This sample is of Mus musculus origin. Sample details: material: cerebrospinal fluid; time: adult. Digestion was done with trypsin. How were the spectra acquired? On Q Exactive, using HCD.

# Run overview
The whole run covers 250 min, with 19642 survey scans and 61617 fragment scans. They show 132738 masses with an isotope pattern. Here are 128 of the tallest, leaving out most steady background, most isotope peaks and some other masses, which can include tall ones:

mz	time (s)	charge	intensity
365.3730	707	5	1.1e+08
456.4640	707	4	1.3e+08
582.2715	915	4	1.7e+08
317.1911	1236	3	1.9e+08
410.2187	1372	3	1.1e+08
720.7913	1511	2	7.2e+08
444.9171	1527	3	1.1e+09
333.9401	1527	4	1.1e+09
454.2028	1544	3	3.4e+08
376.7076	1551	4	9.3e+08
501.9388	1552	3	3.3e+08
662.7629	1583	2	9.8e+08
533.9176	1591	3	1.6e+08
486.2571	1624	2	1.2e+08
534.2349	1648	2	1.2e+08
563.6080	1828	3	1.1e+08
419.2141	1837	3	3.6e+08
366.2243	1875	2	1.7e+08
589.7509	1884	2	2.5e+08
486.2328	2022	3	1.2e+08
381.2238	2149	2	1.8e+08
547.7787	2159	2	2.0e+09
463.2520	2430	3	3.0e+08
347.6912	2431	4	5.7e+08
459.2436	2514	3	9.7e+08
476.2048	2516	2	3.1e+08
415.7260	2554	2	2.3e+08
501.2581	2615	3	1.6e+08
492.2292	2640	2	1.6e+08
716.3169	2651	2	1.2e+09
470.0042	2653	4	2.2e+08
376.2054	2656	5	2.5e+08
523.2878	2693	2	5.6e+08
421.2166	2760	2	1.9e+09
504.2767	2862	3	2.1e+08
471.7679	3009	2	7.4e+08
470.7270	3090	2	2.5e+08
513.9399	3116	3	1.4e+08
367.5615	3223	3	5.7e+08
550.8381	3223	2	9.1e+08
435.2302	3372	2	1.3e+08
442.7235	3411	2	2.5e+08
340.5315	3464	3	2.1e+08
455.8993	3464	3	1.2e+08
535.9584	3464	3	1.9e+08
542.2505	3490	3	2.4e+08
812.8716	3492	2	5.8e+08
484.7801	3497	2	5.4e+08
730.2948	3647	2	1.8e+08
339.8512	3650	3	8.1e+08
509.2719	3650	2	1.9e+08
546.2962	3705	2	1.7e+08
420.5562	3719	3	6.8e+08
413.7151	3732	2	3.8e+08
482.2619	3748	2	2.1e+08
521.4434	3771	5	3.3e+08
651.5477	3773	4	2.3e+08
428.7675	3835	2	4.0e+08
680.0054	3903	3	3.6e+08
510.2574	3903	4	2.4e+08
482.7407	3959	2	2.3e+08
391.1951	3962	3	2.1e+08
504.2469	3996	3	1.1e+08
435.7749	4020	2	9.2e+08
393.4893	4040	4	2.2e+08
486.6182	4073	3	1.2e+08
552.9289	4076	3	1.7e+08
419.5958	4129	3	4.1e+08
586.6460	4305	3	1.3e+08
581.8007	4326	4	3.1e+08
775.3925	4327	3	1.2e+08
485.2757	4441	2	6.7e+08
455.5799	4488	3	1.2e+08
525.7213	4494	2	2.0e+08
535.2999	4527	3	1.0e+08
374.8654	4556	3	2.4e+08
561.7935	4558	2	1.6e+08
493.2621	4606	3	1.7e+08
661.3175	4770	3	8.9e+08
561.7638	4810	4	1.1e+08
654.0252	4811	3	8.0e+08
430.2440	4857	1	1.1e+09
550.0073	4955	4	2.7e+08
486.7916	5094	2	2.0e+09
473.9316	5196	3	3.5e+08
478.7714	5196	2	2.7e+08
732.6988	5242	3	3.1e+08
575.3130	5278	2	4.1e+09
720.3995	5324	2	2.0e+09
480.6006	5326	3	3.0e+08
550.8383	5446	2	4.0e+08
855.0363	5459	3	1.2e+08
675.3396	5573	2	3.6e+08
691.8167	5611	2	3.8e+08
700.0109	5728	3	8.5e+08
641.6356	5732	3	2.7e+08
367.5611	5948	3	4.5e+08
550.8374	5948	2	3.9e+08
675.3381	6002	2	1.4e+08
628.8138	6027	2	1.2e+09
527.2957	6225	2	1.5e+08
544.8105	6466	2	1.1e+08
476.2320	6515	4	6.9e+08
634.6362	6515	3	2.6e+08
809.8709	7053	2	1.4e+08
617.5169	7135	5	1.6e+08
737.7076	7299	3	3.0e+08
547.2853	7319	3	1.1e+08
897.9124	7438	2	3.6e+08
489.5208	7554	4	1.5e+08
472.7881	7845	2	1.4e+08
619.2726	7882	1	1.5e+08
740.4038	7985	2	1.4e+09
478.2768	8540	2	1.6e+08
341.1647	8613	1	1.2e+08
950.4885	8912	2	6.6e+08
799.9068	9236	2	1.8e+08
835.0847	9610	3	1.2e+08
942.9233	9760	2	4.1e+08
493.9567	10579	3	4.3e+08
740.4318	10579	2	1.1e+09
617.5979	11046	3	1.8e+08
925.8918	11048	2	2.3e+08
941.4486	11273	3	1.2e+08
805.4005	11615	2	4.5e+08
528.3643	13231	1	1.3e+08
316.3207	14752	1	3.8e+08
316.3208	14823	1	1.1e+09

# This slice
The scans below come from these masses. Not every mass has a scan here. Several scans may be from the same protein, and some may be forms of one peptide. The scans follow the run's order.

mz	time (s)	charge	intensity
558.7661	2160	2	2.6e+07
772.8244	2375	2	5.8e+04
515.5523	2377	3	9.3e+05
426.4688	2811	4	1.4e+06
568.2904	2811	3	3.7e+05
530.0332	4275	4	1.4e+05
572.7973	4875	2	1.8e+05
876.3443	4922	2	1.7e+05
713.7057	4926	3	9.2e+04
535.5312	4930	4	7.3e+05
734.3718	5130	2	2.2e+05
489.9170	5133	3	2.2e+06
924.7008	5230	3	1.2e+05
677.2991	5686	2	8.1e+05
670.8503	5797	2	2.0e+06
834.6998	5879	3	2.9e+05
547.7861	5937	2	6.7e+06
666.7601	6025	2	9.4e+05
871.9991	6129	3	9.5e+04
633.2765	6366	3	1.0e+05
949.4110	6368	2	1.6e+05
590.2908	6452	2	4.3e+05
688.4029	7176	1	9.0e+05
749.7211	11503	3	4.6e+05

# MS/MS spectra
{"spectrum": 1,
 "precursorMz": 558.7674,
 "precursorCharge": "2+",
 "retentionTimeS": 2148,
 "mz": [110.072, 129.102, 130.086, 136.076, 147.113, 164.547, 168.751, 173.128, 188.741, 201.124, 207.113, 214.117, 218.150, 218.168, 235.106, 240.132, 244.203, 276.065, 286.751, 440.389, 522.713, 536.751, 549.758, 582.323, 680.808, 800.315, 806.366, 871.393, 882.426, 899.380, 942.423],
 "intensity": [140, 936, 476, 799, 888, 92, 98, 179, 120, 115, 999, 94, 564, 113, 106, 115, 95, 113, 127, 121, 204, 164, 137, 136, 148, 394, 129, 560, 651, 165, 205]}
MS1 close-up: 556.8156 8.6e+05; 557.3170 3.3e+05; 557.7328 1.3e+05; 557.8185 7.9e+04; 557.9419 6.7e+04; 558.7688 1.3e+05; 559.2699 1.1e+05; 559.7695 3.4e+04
Call: no peptide assigned

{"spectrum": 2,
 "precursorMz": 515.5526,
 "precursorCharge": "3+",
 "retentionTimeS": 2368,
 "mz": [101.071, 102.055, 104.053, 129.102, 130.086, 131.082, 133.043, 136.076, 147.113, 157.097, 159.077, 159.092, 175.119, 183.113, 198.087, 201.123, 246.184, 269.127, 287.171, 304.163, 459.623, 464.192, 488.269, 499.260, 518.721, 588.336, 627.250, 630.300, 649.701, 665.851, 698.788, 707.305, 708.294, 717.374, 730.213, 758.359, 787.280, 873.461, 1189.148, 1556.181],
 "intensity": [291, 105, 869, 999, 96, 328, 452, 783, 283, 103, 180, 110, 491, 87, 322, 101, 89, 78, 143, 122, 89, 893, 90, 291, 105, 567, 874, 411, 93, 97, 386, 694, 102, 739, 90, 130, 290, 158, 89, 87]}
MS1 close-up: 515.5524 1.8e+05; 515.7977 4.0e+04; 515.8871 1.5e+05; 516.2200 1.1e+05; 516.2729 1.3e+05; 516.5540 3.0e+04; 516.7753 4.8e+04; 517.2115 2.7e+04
Call: MNRLDQC(+57.02)YC(+57.02)ER
Probability: 99%
Alternatives: none found
Assigned peaks: y_1 175.12 | y_2 304.16 | y_3 464.19 | y_4 627.25 | y_5 787.28 | y_10^2 707.31 | b_5 630.30 | b_6 758.36 | y_10-NH3^2 698.79 | internal NRLD 499.26 | immonium Q 101.07 | immonium E 102.06 | immonium M 104.05 | immonium C(cam) 133.04 | immonium Y 136.08

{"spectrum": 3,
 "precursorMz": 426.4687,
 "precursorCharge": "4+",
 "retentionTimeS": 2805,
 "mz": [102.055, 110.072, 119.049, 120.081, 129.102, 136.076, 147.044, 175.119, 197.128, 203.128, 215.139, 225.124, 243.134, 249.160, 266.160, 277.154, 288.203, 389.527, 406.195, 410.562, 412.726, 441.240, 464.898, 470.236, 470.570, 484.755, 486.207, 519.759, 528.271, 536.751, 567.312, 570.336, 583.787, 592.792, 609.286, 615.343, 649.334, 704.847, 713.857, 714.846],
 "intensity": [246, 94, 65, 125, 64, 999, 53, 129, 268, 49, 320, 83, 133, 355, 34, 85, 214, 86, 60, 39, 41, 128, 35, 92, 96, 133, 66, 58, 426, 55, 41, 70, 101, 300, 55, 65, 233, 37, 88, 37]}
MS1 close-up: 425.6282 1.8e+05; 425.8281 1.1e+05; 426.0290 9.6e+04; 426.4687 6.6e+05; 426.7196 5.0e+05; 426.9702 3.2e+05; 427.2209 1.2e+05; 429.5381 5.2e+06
Call: YLELESSGHRNEIR
Probability: 99%
Alternatives: none found
Assigned peaks: y_1 175.12 | y_2 288.20 | y_6^2 412.73 | y_7^2 441.24 | y_8^2 484.76 | y_9^2 528.27 | y_10^2 592.79 | y_11^2 649.33 | y_12^2 713.86 | b_2 277.15 | b_3 406.20 | y_9-NH3^2 519.76 | y_10-H2O^2 583.79 | y_12-H2O^2 704.85 | a_2 249.16 | internal LE-CO 215.14 | internal LE-H2O 225.12 | internal LE 243.13 | immonium E 102.06 | immonium H 110.07 | immonium Y 136.08

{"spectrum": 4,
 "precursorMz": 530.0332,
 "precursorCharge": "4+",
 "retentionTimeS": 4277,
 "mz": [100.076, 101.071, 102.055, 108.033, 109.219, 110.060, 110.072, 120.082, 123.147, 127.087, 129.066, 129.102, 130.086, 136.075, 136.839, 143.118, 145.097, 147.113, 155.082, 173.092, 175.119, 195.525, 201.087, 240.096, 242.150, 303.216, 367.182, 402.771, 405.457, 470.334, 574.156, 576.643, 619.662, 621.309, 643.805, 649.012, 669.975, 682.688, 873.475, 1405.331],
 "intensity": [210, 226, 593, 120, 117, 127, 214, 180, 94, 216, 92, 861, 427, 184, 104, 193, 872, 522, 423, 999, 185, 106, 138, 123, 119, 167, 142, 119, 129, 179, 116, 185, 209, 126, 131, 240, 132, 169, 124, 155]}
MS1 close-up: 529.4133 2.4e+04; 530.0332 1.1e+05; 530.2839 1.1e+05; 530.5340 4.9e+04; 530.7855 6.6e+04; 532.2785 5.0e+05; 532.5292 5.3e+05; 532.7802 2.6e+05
Call: no confident match

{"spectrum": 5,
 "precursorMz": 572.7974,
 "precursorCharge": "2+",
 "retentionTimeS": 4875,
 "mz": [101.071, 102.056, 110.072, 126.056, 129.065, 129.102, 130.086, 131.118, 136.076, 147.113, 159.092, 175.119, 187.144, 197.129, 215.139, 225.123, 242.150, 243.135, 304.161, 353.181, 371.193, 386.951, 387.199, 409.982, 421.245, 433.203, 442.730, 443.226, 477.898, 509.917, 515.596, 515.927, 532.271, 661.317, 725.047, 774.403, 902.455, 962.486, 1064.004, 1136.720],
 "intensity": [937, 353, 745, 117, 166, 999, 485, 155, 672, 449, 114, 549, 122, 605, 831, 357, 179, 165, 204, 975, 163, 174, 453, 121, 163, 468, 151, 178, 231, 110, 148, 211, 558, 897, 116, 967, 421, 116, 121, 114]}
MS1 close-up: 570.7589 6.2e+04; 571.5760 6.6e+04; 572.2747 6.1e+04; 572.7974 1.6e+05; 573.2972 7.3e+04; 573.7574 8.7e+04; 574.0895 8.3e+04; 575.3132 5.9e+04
Call: ELQLEVEER
Probability: 99%
Alternatives: none found
Assigned peaks: y_1 175.12 | y_2 304.16 | y_3 433.20 | y_4 532.27 | y_5 661.32 | y_6 774.40 | y_7 902.46 | b_2 243.14 | b_3 371.19 | y_7-H2O^2 442.73 | y_7-NH3^2 443.23 | b_2-H2O 225.12 | b_3-H2O 353.18 | a_1 102.06 | a_2 215.14 | internal LQ 242.15 | immonium Q 101.07

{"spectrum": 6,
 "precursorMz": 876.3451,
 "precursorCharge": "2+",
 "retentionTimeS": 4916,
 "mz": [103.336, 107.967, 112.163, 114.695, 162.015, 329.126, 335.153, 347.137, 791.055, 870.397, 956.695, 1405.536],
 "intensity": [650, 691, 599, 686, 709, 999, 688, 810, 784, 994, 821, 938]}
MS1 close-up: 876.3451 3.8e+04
Call: C(+57.02)SVC(+57.02)SC(+57.02)QTGFVMC(+57.02)R
Probability: 60%
Alternatives: none found
Assigned peaks: y_2 335.15 | y_7 870.40 | y_11 1405.54 | b_3 347.14 | b_3-H2O 329.13

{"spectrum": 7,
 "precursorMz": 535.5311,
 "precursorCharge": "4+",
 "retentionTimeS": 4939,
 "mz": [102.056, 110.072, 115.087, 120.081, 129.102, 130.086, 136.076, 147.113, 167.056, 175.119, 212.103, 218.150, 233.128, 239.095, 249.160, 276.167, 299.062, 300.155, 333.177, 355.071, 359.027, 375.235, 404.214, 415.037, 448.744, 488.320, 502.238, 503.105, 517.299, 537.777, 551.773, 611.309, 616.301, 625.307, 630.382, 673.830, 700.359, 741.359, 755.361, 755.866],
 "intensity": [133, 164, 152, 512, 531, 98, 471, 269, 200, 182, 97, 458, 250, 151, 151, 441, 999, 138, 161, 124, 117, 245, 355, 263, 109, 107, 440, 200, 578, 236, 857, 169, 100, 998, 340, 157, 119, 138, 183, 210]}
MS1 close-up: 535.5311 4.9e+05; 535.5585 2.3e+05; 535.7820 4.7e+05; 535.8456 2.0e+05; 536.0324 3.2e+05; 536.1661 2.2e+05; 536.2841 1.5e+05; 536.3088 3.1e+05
Call: SGTHRPHTEVFPYILADAK
Probability: 99%
Alternatives: none found
Assigned peaks: y_1 147.11 | y_2 218.15 | y_3 333.18 | y_4 404.21 | y_5 517.30 | y_6 630.38 | b_9^2 502.24 | b_10^2 551.77 | b_11^2 625.31 | b_12^2 673.83 | b_13^2 755.36 | y_1-H2O 129.10 | y_1-NH3 130.09 | b_11-H2O^2 616.30 | internal LAD 300.16 | immonium E 102.06 | immonium H 110.07 | immonium F 120.08 | immonium Y 136.08 | b_13^2 isotope 755.87

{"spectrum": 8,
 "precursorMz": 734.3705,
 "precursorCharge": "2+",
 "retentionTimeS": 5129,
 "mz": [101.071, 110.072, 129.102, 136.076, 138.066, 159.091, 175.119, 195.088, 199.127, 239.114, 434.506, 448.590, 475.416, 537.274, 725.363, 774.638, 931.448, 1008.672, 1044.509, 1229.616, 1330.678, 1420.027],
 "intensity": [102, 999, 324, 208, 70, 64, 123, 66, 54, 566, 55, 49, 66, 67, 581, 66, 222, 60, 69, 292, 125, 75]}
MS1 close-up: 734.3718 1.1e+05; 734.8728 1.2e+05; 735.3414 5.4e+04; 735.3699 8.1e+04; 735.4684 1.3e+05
Call: HTGQIWVLENDR
Probability: 90%
Alternatives: none found
Assigned peaks: y_1 175.12 | y_7 931.45 | y_10 1229.62 | y_11 1330.68 | b_2 239.11 | b_5 537.27 | precursor-H2O^2 725.36 | immonium Q 101.07 | immonium H 110.07 | immonium W 159.09

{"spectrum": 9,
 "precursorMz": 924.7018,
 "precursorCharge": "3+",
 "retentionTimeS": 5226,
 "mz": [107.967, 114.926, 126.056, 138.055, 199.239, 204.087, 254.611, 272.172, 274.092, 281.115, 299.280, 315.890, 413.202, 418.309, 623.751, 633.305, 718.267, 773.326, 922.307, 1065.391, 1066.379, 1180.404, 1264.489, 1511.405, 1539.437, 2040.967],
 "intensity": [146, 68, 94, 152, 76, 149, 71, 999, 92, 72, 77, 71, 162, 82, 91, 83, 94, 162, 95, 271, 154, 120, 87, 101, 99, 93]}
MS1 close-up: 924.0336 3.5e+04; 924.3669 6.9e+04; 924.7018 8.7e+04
Call: RMVC(+57.02)DC(+57.02)ENPTVDLSC(+57.02)C(+57.02)PEC(+57.02)DPR with an M+2 precursor
Probability: 55%
Alternatives: none found
Assigned peaks: y_2 272.17 | y_6 773.33 | y_9 1180.40 | b_8 1065.39 | internal PTVD 413.20

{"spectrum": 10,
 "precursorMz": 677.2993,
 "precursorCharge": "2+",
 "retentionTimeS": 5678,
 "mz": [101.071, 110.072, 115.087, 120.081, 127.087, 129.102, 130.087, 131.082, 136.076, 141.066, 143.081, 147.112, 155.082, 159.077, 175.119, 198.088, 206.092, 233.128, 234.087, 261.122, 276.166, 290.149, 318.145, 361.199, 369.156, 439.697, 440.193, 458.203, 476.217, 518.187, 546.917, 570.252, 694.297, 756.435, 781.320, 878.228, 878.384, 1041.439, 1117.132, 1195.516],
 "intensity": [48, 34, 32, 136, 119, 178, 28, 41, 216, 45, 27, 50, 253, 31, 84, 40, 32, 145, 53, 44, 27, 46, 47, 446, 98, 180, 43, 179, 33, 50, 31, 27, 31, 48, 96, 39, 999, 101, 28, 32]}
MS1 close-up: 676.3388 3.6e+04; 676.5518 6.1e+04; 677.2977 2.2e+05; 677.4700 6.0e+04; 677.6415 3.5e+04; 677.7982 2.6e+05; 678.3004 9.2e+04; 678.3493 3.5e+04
Call: GTGPYPSSMDWR
Probability: 99%
Alternatives: none found
Assigned peaks: y_1 175.12 | y_2 361.20 | y_5 694.30 | y_6 781.32 | y_7^2 439.70 | y_8 1041.44 | y_10 1195.52 | b_2 159.08 | b_5 476.22 | b_9 878.38 | b_2-H2O 141.07 | b_3-H2O 198.09 | b_5-H2O 458.20 | a_2 131.08 | internal GP-CO 127.09 | internal GP 155.08 | internal PY-CO 233.13 | internal PY 261.12 | internal GPY 318.15 | immonium Y 136.08

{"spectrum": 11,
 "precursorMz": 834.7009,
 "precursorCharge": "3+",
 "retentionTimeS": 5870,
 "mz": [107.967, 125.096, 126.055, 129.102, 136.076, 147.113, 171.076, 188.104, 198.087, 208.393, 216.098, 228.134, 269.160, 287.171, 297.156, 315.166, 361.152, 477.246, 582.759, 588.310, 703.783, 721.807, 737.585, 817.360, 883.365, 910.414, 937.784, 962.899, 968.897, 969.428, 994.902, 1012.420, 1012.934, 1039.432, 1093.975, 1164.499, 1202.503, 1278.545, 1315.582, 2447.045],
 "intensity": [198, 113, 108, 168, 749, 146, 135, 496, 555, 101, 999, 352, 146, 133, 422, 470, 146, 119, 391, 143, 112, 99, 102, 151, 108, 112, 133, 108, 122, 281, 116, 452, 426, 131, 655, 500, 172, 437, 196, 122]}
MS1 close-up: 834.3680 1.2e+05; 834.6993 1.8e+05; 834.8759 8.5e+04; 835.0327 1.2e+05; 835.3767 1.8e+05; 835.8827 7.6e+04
Call: NTVYSSSGMC(+57.02)VLYEC(+57.02)KDQTMK with an M+1 precursor
Probability: 90%
Alternatives: none found
Assigned peaks: y_1 147.11 | y_7 910.41 | y_9 1202.50 | y_10 1315.58 | y_17^2 1012.42 | y_18^2 1093.98 | b_2 216.10 | b_3 315.17 | y_1-H2O 129.10 | b_2-H2O 198.09 | b_3-H2O 297.16 | a_2 188.10 | a_3 287.17 | internal QTM 361.15 | immonium Y 136.08

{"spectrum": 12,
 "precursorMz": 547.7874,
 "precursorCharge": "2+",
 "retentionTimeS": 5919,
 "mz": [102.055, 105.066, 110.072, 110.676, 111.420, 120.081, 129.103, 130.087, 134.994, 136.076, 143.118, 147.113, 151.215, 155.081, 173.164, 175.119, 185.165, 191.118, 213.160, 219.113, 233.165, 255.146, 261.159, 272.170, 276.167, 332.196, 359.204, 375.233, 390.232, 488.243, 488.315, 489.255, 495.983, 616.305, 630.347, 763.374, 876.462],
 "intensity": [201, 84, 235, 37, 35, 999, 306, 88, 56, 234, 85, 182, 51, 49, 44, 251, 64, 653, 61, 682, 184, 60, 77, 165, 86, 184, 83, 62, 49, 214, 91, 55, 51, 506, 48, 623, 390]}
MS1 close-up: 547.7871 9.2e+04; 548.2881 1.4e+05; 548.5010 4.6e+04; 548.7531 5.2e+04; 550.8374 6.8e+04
Call: AFLFQESPR
Probability: 99%
Alternatives: none found
Assigned peaks: y_1 175.12 | y_2 272.17 | y_3 359.20 | y_4 488.24 | y_5 616.31 | y_6 763.37 | y_7 876.46 | b_2 219.11 | b_3 332.20 | y_2-NH3 255.15 | a_2 191.12 | internal FL-CO 233.17 | internal FL 261.16 | immonium E 102.06 | immonium F 120.08

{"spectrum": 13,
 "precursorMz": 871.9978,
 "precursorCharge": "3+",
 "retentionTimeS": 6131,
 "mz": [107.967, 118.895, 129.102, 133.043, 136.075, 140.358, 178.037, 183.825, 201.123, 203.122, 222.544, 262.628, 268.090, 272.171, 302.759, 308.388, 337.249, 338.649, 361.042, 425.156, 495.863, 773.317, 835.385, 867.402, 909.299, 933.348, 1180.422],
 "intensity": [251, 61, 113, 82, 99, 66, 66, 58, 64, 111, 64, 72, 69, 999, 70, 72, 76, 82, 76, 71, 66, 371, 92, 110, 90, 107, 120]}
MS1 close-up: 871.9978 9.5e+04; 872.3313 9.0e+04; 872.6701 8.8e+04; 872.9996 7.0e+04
Call: MVC(+57.02)DC(+57.02)ENPTVDLSC(+57.02)C(+57.02)PEC(+57.02)DPR
Probability: 90%
Alternatives: none found
Assigned peaks: y_2 272.17 | y_6 773.32 | y_7 933.35 | y_9 1180.42 | b_7 909.30 | a_2 203.12 | internal TV 201.12 | immonium C(cam) 133.04

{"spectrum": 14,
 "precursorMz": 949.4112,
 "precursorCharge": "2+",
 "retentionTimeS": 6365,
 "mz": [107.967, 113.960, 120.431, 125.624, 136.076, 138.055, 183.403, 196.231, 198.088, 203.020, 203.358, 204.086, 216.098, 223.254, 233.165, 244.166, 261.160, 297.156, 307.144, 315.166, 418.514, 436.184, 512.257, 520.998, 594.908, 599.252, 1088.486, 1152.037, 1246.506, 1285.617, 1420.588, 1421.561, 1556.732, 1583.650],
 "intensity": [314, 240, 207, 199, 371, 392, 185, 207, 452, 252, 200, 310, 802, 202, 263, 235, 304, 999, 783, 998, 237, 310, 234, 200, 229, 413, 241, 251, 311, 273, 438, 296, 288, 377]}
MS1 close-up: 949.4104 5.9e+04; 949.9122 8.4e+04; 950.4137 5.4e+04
Call: NTVYSSSGMC(+57.02)VLYEC(+57.02)K
Probability: 90%
Alternatives: none found
Assigned peaks: y_2 307.14 | y_3 436.18 | y_4 599.25 | y_10 1246.51 | y_12 1420.59 | y_13 1583.65 | b_2 216.10 | b_3 315.17 | b_2-H2O 198.09 | b_3-H2O 297.16 | immonium Y 136.08

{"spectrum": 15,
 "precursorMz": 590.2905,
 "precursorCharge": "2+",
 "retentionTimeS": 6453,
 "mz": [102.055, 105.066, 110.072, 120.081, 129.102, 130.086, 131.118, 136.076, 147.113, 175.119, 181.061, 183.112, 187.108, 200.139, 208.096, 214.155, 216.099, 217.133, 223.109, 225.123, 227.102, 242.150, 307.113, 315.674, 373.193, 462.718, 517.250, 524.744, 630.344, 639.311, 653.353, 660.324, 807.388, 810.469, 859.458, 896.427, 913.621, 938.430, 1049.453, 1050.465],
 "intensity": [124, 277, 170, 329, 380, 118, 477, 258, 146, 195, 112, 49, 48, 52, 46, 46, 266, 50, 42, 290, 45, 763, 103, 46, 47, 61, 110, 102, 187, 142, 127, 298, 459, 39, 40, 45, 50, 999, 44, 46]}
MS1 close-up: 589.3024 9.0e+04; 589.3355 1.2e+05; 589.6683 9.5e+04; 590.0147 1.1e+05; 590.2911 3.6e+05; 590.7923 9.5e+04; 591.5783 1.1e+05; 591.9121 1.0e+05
Call: LQMFANNWR
Probability: 99%
Alternatives: none found
Assigned peaks: y_1 175.12 | y_5 660.32 | y_6 807.39 | y_7 938.43 | b_2 242.15 | b_3 373.19 | y_8-NH3 1049.45 | b_2-NH3 225.12 | a_2 214.16 | immonium F 120.08 | y_8-NH3 isotope 1050.47

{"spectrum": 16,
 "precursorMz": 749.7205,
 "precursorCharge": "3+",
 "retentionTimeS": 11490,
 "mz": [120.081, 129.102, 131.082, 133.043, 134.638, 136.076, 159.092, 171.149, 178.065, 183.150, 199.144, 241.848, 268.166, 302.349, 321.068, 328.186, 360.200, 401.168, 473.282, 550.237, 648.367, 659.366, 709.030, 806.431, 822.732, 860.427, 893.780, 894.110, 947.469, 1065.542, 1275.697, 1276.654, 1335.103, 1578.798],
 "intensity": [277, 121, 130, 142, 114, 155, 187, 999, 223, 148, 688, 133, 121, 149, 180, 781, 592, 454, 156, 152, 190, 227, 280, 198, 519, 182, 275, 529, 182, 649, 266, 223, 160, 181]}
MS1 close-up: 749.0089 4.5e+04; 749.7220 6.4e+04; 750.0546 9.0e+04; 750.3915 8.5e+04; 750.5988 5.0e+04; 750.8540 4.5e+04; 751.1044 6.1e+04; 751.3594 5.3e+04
Call: VVEMPSTDLPLGTTFWLGQR
Probability: 90%
Alternatives: none found
Assigned peaks: y_3 360.20 | y_4 473.28 | y_5 659.37 | y_6 806.43 | y_9 1065.54 | y_11 1275.70 | b_2 199.14 | b_3 328.19 | a_2 171.15 | internal PLG 268.17 | internal PSTD 401.17 | immonium F 120.08 | immonium W 159.09

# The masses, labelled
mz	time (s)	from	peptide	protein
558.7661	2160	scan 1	unassigned	-
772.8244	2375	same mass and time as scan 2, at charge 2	MNRLDQC(+57.02)YC(+57.02)ER	Nell2
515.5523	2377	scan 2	MNRLDQC(+57.02)YC(+57.02)ER	Nell2
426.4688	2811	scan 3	YLELESSGHRNEIR	Nell2
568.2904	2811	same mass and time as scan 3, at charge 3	YLELESSGHRNEIR	Nell2
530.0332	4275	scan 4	unassigned	-
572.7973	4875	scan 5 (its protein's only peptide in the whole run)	ELQLEVEER	Gal (rests on one peptide)
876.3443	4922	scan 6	C(+57.02)SVC(+57.02)SC(+57.02)QTGFVMC(+57.02)R (uncertain)	Nell2, if the peptide is right
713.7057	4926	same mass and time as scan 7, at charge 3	SGTHRPHTEVFPYILADAK	Nell2
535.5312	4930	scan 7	SGTHRPHTEVFPYILADAK	Nell2
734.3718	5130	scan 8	HTGQIWVLENDR	Nell2
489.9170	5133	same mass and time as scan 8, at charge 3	HTGQIWVLENDR	Nell2
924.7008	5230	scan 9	RMVC(+57.02)DC(+57.02)ENPTVDLSC(+57.02)C(+57.02)PEC(+57.02)DPR with an M+2 precursor (uncertain)	Nell2, if the peptide is right
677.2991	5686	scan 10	GTGPYPSSMDWR	Ctsh
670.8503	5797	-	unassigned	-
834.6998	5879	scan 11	NTVYSSSGMC(+57.02)VLYEC(+57.02)KDQTMK with an M+1 precursor	Nell2
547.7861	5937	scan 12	AFLFQESPR	Nell2
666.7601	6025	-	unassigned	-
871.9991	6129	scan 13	MVC(+57.02)DC(+57.02)ENPTVDLSC(+57.02)C(+57.02)PEC(+57.02)DPR	Nell2
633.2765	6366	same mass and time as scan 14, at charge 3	NTVYSSSGMC(+57.02)VLYEC(+57.02)K	Nell2
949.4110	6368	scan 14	NTVYSSSGMC(+57.02)VLYEC(+57.02)K	Nell2
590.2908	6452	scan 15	LQMFANNWR	Ctsh
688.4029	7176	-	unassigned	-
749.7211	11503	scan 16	VVEMPSTDLPLGTTFWLGQR	Nell2

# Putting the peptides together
- Scans 2, 3, 7, 8, 11, 12, 13, 14 and 16: 9 peptides of Protein kinase C-binding protein NELL2 (Nell2, Q61220). These scans cover residues 60-68, 116-129, 134-152, 178-197, 265-275, 350-370, 651-662 and 678-698 of its 819 residues. Scans 6 and 9 may belong here too.
- Scans 10 and 15: 2 peptides of Pro-cathepsin H (Ctsh, P49935). These scans cover residues 53-61 and 110-121 of its 333 residues.